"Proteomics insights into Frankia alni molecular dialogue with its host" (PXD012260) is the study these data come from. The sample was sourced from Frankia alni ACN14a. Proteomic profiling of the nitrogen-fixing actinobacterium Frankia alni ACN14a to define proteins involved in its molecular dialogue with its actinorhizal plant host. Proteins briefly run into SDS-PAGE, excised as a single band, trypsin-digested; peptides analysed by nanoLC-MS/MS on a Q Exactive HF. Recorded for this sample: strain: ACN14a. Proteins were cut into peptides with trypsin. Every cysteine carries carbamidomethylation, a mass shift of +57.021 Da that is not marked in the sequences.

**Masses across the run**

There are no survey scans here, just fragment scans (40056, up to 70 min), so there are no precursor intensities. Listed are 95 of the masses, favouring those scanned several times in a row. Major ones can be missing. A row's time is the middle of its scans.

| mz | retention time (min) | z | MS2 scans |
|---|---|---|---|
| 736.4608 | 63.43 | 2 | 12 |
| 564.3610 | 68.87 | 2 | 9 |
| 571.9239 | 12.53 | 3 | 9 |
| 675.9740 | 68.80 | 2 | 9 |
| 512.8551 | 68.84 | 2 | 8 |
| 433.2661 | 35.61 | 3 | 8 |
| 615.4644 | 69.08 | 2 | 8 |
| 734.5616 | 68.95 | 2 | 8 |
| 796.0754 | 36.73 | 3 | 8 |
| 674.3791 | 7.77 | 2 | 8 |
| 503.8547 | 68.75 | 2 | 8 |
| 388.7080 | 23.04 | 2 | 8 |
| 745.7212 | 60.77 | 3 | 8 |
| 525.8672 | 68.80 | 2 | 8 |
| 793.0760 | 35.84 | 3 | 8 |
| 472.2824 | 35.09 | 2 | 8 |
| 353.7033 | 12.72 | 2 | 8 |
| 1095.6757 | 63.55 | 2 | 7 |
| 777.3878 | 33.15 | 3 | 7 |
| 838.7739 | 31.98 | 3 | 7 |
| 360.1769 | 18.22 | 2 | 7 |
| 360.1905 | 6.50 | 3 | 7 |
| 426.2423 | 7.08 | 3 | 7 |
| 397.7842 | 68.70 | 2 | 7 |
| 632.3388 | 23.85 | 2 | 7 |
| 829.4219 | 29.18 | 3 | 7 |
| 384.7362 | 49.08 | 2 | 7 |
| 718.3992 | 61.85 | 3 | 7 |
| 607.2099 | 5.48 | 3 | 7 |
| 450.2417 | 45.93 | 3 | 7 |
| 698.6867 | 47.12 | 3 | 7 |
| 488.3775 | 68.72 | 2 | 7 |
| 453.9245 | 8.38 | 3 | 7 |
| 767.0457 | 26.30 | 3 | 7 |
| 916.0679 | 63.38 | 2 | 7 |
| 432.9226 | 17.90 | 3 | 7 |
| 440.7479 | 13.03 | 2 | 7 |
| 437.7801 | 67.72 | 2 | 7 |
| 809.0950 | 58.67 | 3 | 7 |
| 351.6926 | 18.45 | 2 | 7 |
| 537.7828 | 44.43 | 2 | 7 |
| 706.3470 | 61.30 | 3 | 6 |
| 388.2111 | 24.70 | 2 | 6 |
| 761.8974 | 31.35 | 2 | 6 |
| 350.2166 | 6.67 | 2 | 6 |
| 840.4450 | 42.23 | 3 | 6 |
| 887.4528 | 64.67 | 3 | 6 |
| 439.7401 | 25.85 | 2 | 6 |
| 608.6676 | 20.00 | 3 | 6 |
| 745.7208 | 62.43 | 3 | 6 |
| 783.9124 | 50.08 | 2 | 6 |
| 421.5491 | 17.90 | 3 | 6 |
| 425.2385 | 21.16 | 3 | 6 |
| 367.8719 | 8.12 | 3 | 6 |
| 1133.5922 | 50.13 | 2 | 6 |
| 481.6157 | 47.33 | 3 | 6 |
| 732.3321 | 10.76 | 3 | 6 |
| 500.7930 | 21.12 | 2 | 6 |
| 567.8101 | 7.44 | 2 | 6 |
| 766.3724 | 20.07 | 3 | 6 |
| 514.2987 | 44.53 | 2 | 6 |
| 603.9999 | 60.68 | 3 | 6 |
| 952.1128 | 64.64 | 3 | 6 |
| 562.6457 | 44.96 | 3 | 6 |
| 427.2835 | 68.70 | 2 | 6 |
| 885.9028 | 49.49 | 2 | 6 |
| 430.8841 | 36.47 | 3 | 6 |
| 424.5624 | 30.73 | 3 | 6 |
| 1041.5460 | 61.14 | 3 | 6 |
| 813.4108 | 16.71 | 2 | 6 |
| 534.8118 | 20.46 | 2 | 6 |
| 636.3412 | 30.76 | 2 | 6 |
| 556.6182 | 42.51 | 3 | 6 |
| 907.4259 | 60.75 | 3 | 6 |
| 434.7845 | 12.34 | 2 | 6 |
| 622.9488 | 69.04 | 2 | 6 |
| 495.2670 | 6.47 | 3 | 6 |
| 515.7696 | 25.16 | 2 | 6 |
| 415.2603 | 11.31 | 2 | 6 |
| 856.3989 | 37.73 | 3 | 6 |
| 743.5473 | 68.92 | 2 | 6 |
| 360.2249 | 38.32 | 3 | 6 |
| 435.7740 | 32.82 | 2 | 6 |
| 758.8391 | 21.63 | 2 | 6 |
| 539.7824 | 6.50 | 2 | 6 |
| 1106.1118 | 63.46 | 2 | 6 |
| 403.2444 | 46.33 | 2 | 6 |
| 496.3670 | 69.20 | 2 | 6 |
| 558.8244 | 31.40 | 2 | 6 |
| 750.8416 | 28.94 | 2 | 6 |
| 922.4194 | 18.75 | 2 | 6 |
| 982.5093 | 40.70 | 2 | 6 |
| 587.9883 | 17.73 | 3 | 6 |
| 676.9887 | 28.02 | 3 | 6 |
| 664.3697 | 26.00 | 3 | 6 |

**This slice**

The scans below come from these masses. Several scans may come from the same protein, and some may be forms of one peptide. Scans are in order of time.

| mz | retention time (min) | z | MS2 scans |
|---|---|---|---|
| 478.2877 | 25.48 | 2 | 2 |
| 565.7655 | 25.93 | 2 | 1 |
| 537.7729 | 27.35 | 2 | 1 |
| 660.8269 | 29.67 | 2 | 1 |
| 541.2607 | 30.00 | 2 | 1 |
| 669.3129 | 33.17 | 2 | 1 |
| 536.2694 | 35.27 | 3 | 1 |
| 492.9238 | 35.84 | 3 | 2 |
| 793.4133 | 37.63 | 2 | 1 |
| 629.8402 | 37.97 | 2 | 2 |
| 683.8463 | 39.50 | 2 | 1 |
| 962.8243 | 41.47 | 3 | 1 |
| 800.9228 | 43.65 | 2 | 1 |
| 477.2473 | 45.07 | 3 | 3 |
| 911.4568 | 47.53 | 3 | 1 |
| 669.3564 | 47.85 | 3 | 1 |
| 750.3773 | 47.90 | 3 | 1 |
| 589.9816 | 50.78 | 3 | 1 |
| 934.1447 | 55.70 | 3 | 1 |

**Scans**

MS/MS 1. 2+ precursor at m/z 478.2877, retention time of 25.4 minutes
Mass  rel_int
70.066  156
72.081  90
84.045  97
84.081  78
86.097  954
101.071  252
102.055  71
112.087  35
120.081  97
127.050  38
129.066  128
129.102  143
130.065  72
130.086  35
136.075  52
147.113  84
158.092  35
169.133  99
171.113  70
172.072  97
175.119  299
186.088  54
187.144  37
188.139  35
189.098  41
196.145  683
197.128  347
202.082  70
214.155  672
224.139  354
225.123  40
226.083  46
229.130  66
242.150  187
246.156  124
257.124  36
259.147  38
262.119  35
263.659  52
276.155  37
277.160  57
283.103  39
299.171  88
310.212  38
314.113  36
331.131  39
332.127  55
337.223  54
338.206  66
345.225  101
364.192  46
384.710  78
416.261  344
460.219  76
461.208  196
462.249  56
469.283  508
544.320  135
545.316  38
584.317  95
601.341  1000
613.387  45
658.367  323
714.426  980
Interpreted peaks:
72.081: Imm-V
84.045: Imm-Q-NH3
86.097: Imm-L/I
101.071: a_1
112.087: Imm-R-NH3
158.092: y_1-NH3
171.113: internal-IG
175.119: y_1
186.088: internal-GQ
214.155: a_2
224.139: b_2-H2O
225.123: b_2-NH3
229.130: y_2-NH3
242.150: b_2
246.156: y_2
257.124: internal-GQA
299.171: internal-IGQ
337.223: b_3-H2O
338.206: b_3-NH3
345.225: y_3
416.261: y_4
469.283: prec-H2O++
544.320: y_5
584.317: y_6-NH3
601.341: y_6
714.426: y_7
Hits:
* QIIGQAVAR (secure, 99%)
Source protein: Riboflavin biosynthesis protein (ribF, Q0RDS9)

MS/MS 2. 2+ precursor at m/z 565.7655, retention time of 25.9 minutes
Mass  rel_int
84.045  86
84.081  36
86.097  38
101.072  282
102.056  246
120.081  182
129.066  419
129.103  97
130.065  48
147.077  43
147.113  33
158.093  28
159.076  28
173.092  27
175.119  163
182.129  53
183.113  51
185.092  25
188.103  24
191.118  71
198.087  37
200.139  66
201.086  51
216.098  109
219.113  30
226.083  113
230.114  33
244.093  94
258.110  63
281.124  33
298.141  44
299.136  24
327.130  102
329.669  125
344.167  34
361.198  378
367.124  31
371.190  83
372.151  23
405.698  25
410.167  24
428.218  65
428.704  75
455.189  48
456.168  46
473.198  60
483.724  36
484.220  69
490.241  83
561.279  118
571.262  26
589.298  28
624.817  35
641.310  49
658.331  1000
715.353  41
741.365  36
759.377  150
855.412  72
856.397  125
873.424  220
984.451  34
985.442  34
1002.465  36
Interpreted peaks:
84.045: Imm-E-H2O
101.072: a_2
102.056: Imm-E
129.066: b_2
158.093: y_1-NH3
173.092: internal-AE-CO
175.119: y_1
188.103: internal-NT-CO
198.087: internal-NT-H2O
201.086: internal-AE
216.098: internal-NT
226.083: internal-EN-H2O
230.114: a_3
244.093: internal-EN
258.110: b_3
298.141: internal-PAE
329.669: y_5++
361.198: y_2
371.190: y_6-H2O++
372.151: b_4
428.704: y_7-NH3++
455.189: b_5-H2O
456.168: b_5-NH3
473.198: b_5
484.220: internal-PAEW
490.241: y_3
561.279: y_4
641.310: y_5-NH3
658.331: y_5
741.365: y_6-H2O
759.377: y_6
855.412: y_7-H2O
856.397: y_7-NH3
873.424: y_7
984.451: y_8-H2O
985.442: y_8-NH3
1002.465: y_8
Hits:
* GAENTPAEWR (secure, 99%)
Source protein: Riboflavin biosynthesis protein (ribF, Q0RDS9)

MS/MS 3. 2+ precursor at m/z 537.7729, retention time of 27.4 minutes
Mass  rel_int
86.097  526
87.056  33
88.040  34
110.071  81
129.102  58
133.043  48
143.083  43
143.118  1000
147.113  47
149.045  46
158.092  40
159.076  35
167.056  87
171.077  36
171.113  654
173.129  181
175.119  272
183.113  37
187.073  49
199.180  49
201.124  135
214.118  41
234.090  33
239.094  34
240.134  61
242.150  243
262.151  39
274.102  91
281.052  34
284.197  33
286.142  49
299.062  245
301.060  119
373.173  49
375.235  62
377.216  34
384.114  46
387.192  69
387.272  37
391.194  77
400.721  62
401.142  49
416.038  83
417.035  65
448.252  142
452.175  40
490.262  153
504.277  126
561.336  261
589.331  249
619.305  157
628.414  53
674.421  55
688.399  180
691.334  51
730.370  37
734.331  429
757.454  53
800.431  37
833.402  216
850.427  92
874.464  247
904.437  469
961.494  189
Interpreted peaks:
86.097: Imm-L/I
88.040: Imm-D
143.118: a_2
158.092: y_1-NH3
171.113: b_2
175.119: y_1
242.150: b_3
286.142: internal-AVD
375.235: y_3
504.277: y_4
619.305: y_5
734.331: y_6
833.402: y_7
904.437: y_8
Hits:
* AVAVDDESLR (secure, 99%)
Source protein: 3-(3-hydroxy-phenyl)propionate hydroxylase, FAD/NAD(P)-binding (FRAAL3395, Q0RKB9)
Probable second peptide in the scan: LSGEVVVSER, 2+, precursor 537.79. Ions: b_2 201.124, y_3 391.194, y_4 490.262, y_5 589.331, y_6 688.399, y_8 874.464, y_9 961.494

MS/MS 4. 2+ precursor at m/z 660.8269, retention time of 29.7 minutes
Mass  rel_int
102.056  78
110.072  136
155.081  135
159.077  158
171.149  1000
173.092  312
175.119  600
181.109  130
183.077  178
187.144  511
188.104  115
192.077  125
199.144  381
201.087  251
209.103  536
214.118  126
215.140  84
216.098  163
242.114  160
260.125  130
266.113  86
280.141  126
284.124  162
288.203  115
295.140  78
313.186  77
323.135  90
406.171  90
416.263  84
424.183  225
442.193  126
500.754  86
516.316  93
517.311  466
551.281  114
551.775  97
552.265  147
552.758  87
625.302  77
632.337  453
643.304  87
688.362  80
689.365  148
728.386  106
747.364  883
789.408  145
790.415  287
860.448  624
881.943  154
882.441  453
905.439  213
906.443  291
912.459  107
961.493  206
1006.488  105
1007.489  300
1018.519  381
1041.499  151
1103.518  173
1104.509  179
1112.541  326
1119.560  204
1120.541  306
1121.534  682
Interpreted peaks:
102.056: a_1
173.092: a_2
175.119: y_1
183.077: b_2-H2O
201.087: b_2
242.114: internal-TGT-H2O
260.125: internal-TGT
284.124: b_3-H2O
288.203: y_2
416.263: y_3
442.193: b_5-H2O
500.754: y_9-H2O++
517.311: y_4
551.281: y_10-H2O++
551.775: y_10-NH3++
632.337: y_5
747.364: y_6
860.448: y_7
961.493: y_8
1018.519: y_9
1119.560: y_10
Hits:
* EATGTLDDTQLR selected as M+1 (probable, 90%)

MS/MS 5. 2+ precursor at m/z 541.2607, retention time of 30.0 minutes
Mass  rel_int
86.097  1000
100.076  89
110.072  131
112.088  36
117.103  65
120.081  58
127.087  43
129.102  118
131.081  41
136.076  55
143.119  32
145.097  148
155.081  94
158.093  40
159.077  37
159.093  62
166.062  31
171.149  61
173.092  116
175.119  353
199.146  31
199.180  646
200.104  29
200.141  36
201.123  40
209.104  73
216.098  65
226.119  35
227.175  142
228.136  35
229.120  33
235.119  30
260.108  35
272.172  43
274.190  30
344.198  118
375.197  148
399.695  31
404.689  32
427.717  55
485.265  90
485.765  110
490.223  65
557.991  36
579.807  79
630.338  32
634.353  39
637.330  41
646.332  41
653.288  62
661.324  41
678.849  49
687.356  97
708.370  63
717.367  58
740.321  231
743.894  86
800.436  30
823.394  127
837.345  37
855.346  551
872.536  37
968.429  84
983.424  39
Interpreted peaks:
86.097: Imm-L/I
112.088: Imm-R-NH3
136.076: Imm-Y
158.093: y_1-NH3
175.119: y_1
199.180: a_2
201.123: internal-LD-CO
227.175: b_2
229.120: internal-LD
375.197: y_3
490.223: y_4
653.288: y_5
740.321: y_6
837.345: y_7-H2O
855.346: y_7
968.429: y_8
Hits:
* LLDSYDAER (secure, 99%)
Source protein: 3-(3-hydroxy-phenyl)propionate hydroxylase, FAD/NAD(P)-binding (FRAAL3395, Q0RKB9)

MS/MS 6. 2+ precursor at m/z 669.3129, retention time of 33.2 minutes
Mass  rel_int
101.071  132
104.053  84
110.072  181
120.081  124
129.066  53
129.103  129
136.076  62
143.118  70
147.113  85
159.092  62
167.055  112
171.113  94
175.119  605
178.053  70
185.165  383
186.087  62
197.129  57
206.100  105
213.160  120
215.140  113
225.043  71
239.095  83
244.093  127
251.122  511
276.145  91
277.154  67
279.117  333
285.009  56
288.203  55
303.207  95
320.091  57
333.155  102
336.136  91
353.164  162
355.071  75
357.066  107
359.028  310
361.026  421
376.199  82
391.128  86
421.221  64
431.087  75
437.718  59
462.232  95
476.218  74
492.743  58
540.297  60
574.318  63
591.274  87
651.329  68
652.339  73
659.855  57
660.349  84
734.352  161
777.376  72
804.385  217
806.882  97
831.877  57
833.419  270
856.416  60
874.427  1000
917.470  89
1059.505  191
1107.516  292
Interpreted peaks:
101.071: Imm-Q
104.053: Imm-M
120.081: Imm-F
175.119: y_1
251.122: a_2
279.117: b_2
333.155: internal-FGQ
336.136: b_3
437.718: y_8++
462.232: y_4
492.743: y_9-H2O++
591.274: y_5
777.376: y_7
856.416: y_8-H2O
874.427: y_8
1059.505: y_10
Hits:
* MFGQPSVETADR (secure, 99%)
Source protein: 3-(3-hydroxy-phenyl)propionate hydroxylase, FAD/NAD(P)-binding (FRAAL3395, Q0RKB9)

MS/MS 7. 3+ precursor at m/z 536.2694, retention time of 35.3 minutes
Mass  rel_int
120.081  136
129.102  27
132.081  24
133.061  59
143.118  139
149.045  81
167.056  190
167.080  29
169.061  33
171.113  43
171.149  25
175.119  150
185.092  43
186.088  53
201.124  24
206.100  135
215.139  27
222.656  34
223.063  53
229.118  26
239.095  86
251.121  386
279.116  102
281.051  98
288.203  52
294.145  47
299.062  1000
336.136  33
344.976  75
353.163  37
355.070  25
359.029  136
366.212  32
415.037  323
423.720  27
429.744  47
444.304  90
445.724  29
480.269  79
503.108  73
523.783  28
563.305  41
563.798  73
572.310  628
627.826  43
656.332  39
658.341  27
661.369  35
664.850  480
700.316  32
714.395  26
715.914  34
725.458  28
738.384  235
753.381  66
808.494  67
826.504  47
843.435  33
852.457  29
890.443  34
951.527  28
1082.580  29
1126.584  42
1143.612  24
Compared with scan 6, the neutral mass is about 269.18 Da heavier. The peaks in common include that scan's b_2, b_3 and y_1. Moved by the same mass, divided by the ion's charge: that scan's y_8 to 1143.612 (y_10 here), y_8++ to 572.310 (y_10++ here).
Interpreted peaks:
120.081: Imm-F
167.080: internal-PS-H2O
175.119: y_1
185.092: internal-PS
186.088: internal-GQ
201.124: internal-VE-CO
222.656: y_3++
229.118: internal-VE
251.121: a_2
279.116: b_2
288.203: y_2
336.136: b_3
366.212: y_6++
444.304: y_3
480.269: y_8++
523.783: y_9++
563.305: y_10-H2O++
563.798: y_10-NH3++
572.310: y_10++
627.826: y_11-NH3++
656.332: y_12-NH3++
664.850: y_12++
714.395: y_6-NH3
738.384: y_13++
843.435: y_7-NH3
1126.584: y_10-NH3
1143.612: y_10
Hits:
* MFGQPSVETADRLR (secure, 99%)
Source protein: 3-(3-hydroxy-phenyl)propionate hydroxylase, FAD/NAD(P)-binding (FRAAL3395, Q0RKB9)

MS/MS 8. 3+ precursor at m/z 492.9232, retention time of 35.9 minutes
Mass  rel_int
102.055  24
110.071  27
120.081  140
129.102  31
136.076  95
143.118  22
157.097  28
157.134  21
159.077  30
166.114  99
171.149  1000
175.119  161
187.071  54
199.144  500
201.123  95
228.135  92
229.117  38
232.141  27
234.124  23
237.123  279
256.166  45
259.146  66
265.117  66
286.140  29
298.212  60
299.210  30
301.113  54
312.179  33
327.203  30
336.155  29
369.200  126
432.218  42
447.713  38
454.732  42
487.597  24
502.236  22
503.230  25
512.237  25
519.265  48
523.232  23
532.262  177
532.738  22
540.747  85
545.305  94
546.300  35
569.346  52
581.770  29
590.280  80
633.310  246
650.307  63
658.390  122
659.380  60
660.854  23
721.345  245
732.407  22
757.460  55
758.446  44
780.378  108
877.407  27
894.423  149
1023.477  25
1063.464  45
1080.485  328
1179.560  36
Interpreted peaks:
102.055: Imm-E
110.071: Imm-H
120.081: Imm-F
129.102: internal-VG-CO
136.076: Imm-Y
157.097: internal-VG
159.077: internal-GE-CO
171.149: a_2
175.119: y_1
187.071: internal-GE
199.144: b_2
256.166: internal-VVG
286.140: internal-VGE
298.212: b_3
301.113: internal-GEN
312.179: y_2
369.200: y_3
447.713: y_7++
503.230: y_8-H2O++
512.237: y_8++
532.262: y_4
540.747: y_9++
581.770: y_10-NH3++
590.280: y_10++
633.310: y_5
780.378: y_6
894.423: y_7
1063.464: y_9-NH3
1080.485: y_9
1179.560: y_10
Hits:
* VVVVGENFTYGHR (secure, 99%)
Source protein: Riboflavin biosynthesis protein (ribF, Q0RDS9)
Probable second peptide in the scan: TYAMTGWR, 2+, precursor 493.23. Ions: b_2 265.117, b_3 336.155, y_4 519.265, y_5 650.307, y_6 721.345

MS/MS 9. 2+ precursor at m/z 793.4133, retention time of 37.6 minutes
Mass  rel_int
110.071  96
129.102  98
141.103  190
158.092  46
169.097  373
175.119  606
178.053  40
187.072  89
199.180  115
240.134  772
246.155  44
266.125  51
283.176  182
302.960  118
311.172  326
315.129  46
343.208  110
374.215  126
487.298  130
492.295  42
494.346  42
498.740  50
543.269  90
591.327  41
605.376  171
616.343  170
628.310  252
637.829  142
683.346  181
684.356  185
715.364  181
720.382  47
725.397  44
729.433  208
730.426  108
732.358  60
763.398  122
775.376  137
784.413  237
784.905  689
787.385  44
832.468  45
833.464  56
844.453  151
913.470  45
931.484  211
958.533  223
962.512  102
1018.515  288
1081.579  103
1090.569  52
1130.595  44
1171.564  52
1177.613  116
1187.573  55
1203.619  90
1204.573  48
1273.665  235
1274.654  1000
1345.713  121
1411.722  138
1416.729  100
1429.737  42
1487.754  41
Interpreted peaks:
158.092: y_1-NH3
175.119: y_1
246.155: y_2
498.740: b_10-H2O++
543.269: b_11++
628.310: b_6
715.364: y_15++
730.426: y_8
784.413: prec-H2O++
784.905: prec-NH3++
958.533: y_10
1130.595: y_12
1411.722: b_15
1429.737: y_15
Hits:
* RVAEGDVESAAAALAR (probable, 90%)
Source protein: Riboflavin biosynthesis protein (ribF, Q0RDS9)

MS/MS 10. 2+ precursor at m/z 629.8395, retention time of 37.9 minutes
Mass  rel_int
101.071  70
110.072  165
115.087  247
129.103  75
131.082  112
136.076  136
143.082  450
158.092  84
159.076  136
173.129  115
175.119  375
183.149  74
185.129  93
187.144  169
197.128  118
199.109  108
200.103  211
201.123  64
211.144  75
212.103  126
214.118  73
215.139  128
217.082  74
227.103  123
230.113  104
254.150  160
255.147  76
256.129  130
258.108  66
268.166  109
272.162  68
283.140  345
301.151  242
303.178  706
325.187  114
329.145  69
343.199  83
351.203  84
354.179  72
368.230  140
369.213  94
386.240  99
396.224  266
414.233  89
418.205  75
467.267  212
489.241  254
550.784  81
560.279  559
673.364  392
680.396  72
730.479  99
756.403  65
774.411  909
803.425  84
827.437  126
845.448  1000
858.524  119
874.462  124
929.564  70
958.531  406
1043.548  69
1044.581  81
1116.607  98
Interpreted peaks:
115.087: a_2
131.082: internal-GT-CO
143.082: b_2
158.092: y_1-NH3
159.076: internal-GT
175.119: y_1
185.129: internal-LA
187.144: internal-TL-CO
197.128: internal-TL-H2O
200.103: b_3
212.103: internal-AGT-H2O
215.139: internal-TL
230.113: internal-AGT
254.150: internal-GTL-H2O
258.108: internal-AAD
272.162: internal-GTL
283.140: b_4-H2O
301.151: b_4
303.178: y_3
343.199: internal-AGTL
386.240: a_5
396.224: b_5-H2O
414.233: b_5
418.205: y_4
467.267: b_6-H2O
489.241: y_5
560.279: y_6
673.364: y_7
756.403: y_8-H2O
774.411: y_8
827.437: y_9-H2O
845.448: y_9
958.531: y_10
1116.607: y_12
Hits:
* AAGTLATLAADGAR (secure, 99%)
Source protein: Riboflavin biosynthesis protein (ribF, Q0RDS9)

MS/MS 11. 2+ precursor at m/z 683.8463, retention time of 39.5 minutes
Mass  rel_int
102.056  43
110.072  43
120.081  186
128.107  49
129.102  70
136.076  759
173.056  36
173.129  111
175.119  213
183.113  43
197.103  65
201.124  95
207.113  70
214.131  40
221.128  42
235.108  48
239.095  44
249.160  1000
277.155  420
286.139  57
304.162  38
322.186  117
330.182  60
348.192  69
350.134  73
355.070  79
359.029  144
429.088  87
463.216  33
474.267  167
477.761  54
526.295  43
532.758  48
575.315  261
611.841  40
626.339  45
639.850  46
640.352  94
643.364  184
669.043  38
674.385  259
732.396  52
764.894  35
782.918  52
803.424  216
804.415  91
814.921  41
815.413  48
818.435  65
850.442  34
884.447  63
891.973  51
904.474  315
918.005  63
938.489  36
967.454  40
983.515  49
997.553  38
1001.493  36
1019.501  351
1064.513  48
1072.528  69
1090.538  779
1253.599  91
Interpreted peaks:
102.056: Imm-E
136.076: Imm-Y
173.129: internal-VT-CO
175.119: y_1
183.113: internal-VT-H2O
201.124: internal-VT
207.113: internal-YA-CO
235.108: internal-YA
249.160: a_2
277.155: b_2
304.162: y_2
330.182: b_3-H2O
348.192: b_3
350.134: internal-YAD
463.216: b_4
474.267: y_4
575.315: y_5
674.385: y_6
803.424: y_7
904.474: y_8
1001.493: y_9-H2O
1019.501: y_9
1072.528: y_10-H2O
1090.538: y_10
1253.599: y_11
Hits:
* LYADTEVTGLER (secure, 99%)
Source protein: 3-(3-hydroxy-phenyl)propionate hydroxylase, FAD/NAD(P)-binding (FRAAL3395, Q0RKB9)
Probable second peptide in the scan: VDAVVFTSSSTVR, 2+, precursor 684.36. Ions: b_3 286.139, b_7 732.396, y_8 884.447, y_9 983.515

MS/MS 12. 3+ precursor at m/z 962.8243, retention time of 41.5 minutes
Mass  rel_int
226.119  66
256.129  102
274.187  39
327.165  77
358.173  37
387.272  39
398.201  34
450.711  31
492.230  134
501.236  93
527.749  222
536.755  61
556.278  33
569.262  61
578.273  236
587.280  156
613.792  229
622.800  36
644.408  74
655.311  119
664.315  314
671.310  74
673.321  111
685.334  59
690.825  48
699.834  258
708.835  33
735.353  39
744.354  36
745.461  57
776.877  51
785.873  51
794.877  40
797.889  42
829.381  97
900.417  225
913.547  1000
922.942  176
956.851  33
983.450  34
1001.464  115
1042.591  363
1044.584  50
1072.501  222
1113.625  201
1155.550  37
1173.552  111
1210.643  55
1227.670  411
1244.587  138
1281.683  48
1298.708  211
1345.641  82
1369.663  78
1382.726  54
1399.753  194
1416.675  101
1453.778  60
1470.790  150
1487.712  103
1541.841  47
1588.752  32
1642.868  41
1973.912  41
Interpreted peaks:
274.187: y_2
327.165: internal-PATG
358.173: internal-ATAN
387.272: y_3
450.711: b_10++
492.230: b_11-H2O++
501.236: b_11++
527.749: b_12-H2O++
536.755: b_12++
556.278: b_6
578.273: b_13-H2O++
587.280: b_13++
613.792: b_14-H2O++
622.800: b_14++
644.408: y_6
664.315: b_15-H2O++
671.310: b_7
673.321: b_15++
699.834: b_16-H2O++
708.835: b_16++
735.353: b_17-H2O++
744.354: b_17++
745.461: y_7
785.873: b_18-H2O++
794.877: b_18++
829.381: b_9
900.417: b_10
913.547: y_9
922.942: b_21++
983.450: b_11-H2O
1001.464: b_11
1042.591: y_10
1072.501: b_12
1113.625: y_11
1155.550: b_13-H2O
1173.552: b_13
1210.643: y_12-NH3
1227.670: y_12
1244.587: b_14
1281.683: y_13-NH3
1298.708: y_13
1345.641: b_15
1382.726: y_14-NH3
1399.753: y_14
1416.675: b_16
1453.778: y_15-NH3
1470.790: y_15
1487.712: b_17
1541.841: y_16
1588.752: b_18
1642.868: y_17
1973.912: b_22
Hits:
* RGAAAEDSAATATATAATANAEPATGSLLVR (secure, 99%)
Source protein: 3-(3-hydroxy-phenyl)propionate hydroxylase, FAD/NAD(P)-binding (FRAAL3395, Q0RKB9)

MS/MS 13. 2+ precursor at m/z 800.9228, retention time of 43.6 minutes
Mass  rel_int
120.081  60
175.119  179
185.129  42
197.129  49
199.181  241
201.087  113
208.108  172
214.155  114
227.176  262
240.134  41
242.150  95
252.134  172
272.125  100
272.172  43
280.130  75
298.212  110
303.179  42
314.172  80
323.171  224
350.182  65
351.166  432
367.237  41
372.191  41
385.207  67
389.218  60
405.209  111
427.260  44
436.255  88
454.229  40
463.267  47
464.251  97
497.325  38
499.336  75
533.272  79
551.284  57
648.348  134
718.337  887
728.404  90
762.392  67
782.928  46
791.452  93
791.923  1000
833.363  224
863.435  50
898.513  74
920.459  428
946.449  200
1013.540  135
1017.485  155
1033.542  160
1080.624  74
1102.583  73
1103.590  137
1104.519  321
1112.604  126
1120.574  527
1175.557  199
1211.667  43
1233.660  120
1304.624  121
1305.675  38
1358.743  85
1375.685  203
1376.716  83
Interpreted peaks:
120.081: Imm-F
175.119: y_1
208.108: b_2-H2O
240.134: internal-PAA
280.130: b_3-NH3
303.179: y_3
350.182: b_4-H2O
351.166: b_4-NH3
463.267: b_5-H2O
464.251: b_5-NH3
648.348: y_6
762.392: y_7
791.923: prec-H2O++
863.435: y_8
920.459: y_9
1033.542: y_10
1120.574: y_11
1233.660: y_12
Hits:
* QPAAISIGTNPTFAGR (secure, 99%)
Source protein: Riboflavin biosynthesis protein (ribF, Q0RDS9)
Probable second peptide in the scan: LLAEASALDPTDTER, 2+, precursor 801.40. Ions: b_2 227.176, b_3 298.212, y_3 405.209, y_6 718.337, y_7 833.363, y_8 946.449, y_9 1017.485, y_10 1104.519, y_11 1175.557

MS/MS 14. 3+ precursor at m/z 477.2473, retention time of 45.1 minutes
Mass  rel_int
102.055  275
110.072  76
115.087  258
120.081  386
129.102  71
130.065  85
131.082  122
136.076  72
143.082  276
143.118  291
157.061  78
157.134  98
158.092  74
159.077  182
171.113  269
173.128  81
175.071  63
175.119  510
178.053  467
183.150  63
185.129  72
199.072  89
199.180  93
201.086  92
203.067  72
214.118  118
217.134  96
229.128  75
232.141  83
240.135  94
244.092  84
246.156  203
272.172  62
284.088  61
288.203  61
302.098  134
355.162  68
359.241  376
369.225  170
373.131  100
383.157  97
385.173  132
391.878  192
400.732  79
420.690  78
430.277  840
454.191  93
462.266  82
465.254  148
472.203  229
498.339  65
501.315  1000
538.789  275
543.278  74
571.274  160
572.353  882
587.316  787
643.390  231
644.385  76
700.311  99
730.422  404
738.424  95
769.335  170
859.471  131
Relative to scan 9, the neutral mass is about 156.09 Da lighter. Recurring here: that scan's y_1, y_2 and y_8.
Interpreted peaks:
102.055: Imm-E
115.087: internal-AA-CO
131.082: internal-SA-CO
143.082: internal-AA
143.118: a_2
157.134: internal-AL-CO
158.092: y_1-NH3
159.077: internal-SA
171.113: b_2
175.119: y_1
185.129: internal-AL
201.086: internal-AE
214.118: internal-AAA
229.128: y_2-NH3
246.156: y_2
284.088: internal-EGD-H2O
302.098: internal-EGD
359.241: y_3
430.277: y_4
454.191: b_5-H2O
472.203: b_5
501.315: y_5
543.278: a_6
571.274: b_6
572.353: y_6
643.390: y_7
700.311: b_7
730.422: y_8
769.335: b_8-H2O
859.471: y_9
Hits:
* VAEGDVESAAAALAR (secure, 99%)
Source protein: Riboflavin biosynthesis protein (ribF, Q0RDS9)

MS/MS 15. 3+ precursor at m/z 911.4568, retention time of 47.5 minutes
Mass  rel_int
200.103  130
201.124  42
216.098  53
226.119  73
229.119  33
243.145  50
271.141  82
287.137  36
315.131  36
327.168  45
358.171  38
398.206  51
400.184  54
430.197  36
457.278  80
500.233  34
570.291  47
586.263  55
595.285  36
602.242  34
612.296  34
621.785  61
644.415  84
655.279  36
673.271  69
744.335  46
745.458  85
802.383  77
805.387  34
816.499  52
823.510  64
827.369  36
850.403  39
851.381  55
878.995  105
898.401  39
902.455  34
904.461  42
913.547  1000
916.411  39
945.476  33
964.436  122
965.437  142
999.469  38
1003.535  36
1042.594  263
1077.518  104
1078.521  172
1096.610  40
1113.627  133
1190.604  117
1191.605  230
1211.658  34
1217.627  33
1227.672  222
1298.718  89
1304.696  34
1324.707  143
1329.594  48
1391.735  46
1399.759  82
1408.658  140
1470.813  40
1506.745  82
Interpreted peaks:
200.103: b_3
201.124: internal-SL
243.145: a_4
271.141: b_4
287.137: internal-TAN
315.131: internal-NAE
327.168: internal-PATG
358.171: internal-ATAN
400.184: b_5
457.278: y_9++
602.242: b_7
644.415: y_6
655.279: b_8-H2O
673.271: b_8
745.458: y_7
816.499: y_8
827.369: b_10-H2O
898.401: b_11-H2O
913.547: y_9
916.411: b_11
1042.594: y_10
1096.610: y_11-NH3
1113.627: y_11
1227.672: y_12
1298.718: y_13
1399.759: y_14
1470.813: y_15
Hits:
* GAAAEDSAATATATAATANAEPATGSLLVR selected as M+2 (secure, 99%)
Source protein: 3-(3-hydroxy-phenyl)propionate hydroxylase, FAD/NAD(P)-binding (FRAAL3395, Q0RKB9)

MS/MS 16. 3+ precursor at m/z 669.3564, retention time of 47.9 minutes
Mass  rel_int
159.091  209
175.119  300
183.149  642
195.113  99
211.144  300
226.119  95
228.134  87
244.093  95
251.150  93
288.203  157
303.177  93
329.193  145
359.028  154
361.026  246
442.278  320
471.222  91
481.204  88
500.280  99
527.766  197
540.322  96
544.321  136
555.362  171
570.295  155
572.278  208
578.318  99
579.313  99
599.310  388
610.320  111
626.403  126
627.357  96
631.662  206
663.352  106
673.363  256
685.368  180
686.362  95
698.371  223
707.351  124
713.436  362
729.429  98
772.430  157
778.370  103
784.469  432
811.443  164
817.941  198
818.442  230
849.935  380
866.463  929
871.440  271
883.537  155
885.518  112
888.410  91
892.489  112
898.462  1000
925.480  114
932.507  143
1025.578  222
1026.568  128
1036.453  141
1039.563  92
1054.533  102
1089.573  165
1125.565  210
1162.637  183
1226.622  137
Interpreted peaks:
175.119: y_1
183.149: a_2
211.144: b_2
303.177: y_3
471.222: internal-PPEF
544.321: y_5
570.295: internal-PPEFV
599.310: y_16+++
631.662: y_17+++
663.352: y_12++
673.363: y_6
707.351: internal-PPEFVH
772.430: y_7
817.941: y_15-CH4SO++
818.442: y_15-CH4SO++ 13C
849.935: y_15++
866.463: y_16-CH4SO++
885.518: y_8
898.462: y_16++
1025.578: y_10-CH4SO
1089.573: y_10
1162.637: y_11-CH4SO
1226.622: y_11
Hits:
* LPPPEFVHGM[Oxidation]LVEQLGAR (secure, 99%)
Source protein: Riboflavin biosynthesis protein (ribF, Q0RDS9)
Probable second peptide in the scan: LRDNAQLNEAVASAIPLGR, 3+, precursor 670.04. Ions: y_4 442.278, y_5 555.362, y_6 626.403, y_7 713.436, y_8 784.469, b_7 811.443, y_9 883.537, b_8 925.480, b_9 1054.533, b_10 1125.565

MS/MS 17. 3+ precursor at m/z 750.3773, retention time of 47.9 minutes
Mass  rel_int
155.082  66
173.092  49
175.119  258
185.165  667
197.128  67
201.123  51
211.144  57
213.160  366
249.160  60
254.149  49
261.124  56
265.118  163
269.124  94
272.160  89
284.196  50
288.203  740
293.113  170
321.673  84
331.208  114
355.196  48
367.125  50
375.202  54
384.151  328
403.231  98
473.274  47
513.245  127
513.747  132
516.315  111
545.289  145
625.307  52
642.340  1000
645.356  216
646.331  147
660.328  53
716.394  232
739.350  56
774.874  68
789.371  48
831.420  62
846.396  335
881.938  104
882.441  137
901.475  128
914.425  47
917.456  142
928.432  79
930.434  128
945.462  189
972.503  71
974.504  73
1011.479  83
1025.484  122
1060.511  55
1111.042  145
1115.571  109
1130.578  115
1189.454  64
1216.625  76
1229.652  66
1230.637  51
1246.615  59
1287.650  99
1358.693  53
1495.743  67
Interpreted peaks:
175.119: y_1
331.208: y_3
646.331: y_12++
739.350: y_14++
774.874: y_15++
831.420: y_16++
881.938: y_17++
882.441: y_17++ 13C
901.475: b_19++
917.456: y_18++
1216.625: y_11-H2O
Hits:
* AAGTLATLAADGAREGFEVDGVR selected as M+2 (probable, 90%)
Source protein: Riboflavin biosynthesis protein (ribF, Q0RDS9)

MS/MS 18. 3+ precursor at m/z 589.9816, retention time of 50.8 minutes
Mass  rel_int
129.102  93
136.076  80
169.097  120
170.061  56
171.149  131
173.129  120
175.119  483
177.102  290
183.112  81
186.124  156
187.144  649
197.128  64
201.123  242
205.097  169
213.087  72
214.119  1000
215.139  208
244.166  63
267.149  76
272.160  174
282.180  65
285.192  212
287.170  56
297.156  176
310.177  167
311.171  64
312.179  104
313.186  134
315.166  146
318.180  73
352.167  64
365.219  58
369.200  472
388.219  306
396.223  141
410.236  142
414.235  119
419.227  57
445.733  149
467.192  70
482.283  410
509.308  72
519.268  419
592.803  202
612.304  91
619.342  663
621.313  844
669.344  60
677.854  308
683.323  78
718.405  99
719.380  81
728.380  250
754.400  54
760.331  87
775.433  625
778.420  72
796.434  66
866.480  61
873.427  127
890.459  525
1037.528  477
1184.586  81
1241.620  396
Interpreted peaks:
173.129: internal-VT-CO
175.119: y_1
177.102: internal-GF-CO
183.112: internal-VT-H2O
186.124: a_3
187.144: internal-TI-CO
197.128: internal-TI-H2O
201.123: internal-VT
205.097: internal-GF
214.119: b_3
215.139: internal-TI
272.160: internal-TIG
285.192: a_4
310.177: y_5++
312.179: y_2
313.186: b_4
318.180: internal-IGF
352.167: internal-GFF
369.200: y_3
388.219: y_7++
396.223: b_5-H2O
414.235: b_5
419.227: internal-TIGF
445.733: y_8++
467.192: internal-GFFD
482.283: y_4
509.308: b_6-H2O
519.268: y_9++
592.803: y_10++
612.304: y_11-H2O++
619.342: y_5
621.313: y_11++
669.344: y_12-NH3++
677.854: y_12++
718.405: y_6
719.380: y_13-H2O++
728.380: y_13++
775.433: y_7
873.427: y_8-NH3
890.459: y_8
1037.528: y_9
1184.586: y_10
1241.620: y_11
Hits:
* GGVVTIGFFDGVHLGHR (secure, 99%)
Source protein: Riboflavin biosynthesis protein (ribF, Q0RDS9)

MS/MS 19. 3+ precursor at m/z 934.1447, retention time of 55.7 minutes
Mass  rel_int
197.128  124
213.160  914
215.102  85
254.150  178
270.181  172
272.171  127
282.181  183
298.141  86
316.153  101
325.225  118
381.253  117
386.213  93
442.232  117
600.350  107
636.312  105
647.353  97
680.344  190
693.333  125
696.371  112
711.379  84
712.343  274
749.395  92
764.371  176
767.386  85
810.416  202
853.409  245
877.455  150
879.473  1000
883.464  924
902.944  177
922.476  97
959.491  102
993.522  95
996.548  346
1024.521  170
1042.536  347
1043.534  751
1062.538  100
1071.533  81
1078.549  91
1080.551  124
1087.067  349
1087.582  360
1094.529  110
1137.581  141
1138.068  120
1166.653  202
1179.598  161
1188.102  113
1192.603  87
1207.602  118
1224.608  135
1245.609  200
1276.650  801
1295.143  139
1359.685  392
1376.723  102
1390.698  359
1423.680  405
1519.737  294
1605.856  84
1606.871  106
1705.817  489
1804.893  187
Interpreted peaks:
254.150: b_3
680.344: y_13-CH4SO++
693.333: y_6
712.343: y_13++
1359.685: y_13-CH4SO
1376.723: b_14
1423.680: y_13
Hits:
* VGPVFLAGDAAHLQPPFFGQGM[Oxidation]NSGIR selected as M+1 (outside chance, 30%)
* something unlisted (favoured, 70%)
Source protein: 3-(3-hydroxy-phenyl)propionate hydroxylase, FAD/NAD(P)-binding (FRAAL3395, Q0RKB9), if the peptide is right

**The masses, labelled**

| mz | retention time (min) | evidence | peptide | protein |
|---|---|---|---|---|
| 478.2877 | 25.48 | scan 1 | QIIGQAVAR | ribF |
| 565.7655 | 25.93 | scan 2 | GAENTPAEWR | ribF |
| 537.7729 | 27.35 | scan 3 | AVAVDDESLR | 3-(3-hydroxy-phenyl)propionate hydroxylase, FAD/NAD(P)-binding (Q0RKB9) |
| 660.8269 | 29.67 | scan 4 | EATGTLDDTQLR selected as M+1 | - |
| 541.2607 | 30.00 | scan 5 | LLDSYDAER | 3-(3-hydroxy-phenyl)propionate hydroxylase, FAD/NAD(P)-binding (Q0RKB9) |
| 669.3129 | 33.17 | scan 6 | MFGQPSVETADR | 3-(3-hydroxy-phenyl)propionate hydroxylase, FAD/NAD(P)-binding (Q0RKB9) |
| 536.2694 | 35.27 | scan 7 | MFGQPSVETADRLR | 3-(3-hydroxy-phenyl)propionate hydroxylase, FAD/NAD(P)-binding (Q0RKB9) |
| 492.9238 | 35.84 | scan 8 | VVVVGENFTYGHR | ribF |
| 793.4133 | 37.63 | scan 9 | RVAEGDVESAAAALAR | ribF |
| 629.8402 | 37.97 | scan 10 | AAGTLATLAADGAR | ribF |
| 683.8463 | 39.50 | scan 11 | LYADTEVTGLER | 3-(3-hydroxy-phenyl)propionate hydroxylase, FAD/NAD(P)-binding (Q0RKB9) |
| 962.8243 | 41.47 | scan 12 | RGAAAEDSAATATATAATANAEPATGSLLVR | 3-(3-hydroxy-phenyl)propionate hydroxylase, FAD/NAD(P)-binding (Q0RKB9) |
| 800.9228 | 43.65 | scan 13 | QPAAISIGTNPTFAGR | ribF |
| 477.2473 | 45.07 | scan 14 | VAEGDVESAAAALAR | ribF |
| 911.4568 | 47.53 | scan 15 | GAAAEDSAATATATAATANAEPATGSLLVR selected as M+2 | 3-(3-hydroxy-phenyl)propionate hydroxylase, FAD/NAD(P)-binding (Q0RKB9) |
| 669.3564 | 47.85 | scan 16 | LPPPEFVHGM[Oxidation]LVEQLGAR | ribF |
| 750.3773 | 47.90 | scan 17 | AAGTLATLAADGAREGFEVDGVR selected as M+2 | ribF |
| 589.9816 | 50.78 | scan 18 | GGVVTIGFFDGVHLGHR | ribF |
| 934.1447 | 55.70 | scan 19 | VGPVFLAGDAAHLQPPFFGQGM[Oxidation]NSGIR selected as M+1 (only a guess) | 3-(3-hydroxy-phenyl)propionate hydroxylase, FAD/NAD(P)-binding (Q0RKB9), if the peptide is right |

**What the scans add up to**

- Scans 1, 2, 8, 9, 10, 13, 14, 16, 17 and 18: 10 peptides of Riboflavin biosynthesis protein (ribF, Q0RDS9). These scans cover residues 6-41, 101-154, 171-186 and 236-251 of its 309 residues.
- Scans 3, 5, 6, 7, 11, 12 and 15: 7 peptides of 3-(3-hydroxy-phenyl)propionate hydroxylase, FAD/NAD(P)-binding (FRAAL3395, Q0RKB9). These scans cover residues 46-55, 125-136, 323-331, 408-421 and 471-501 of its 572 residues. Scan 19 may belong here too.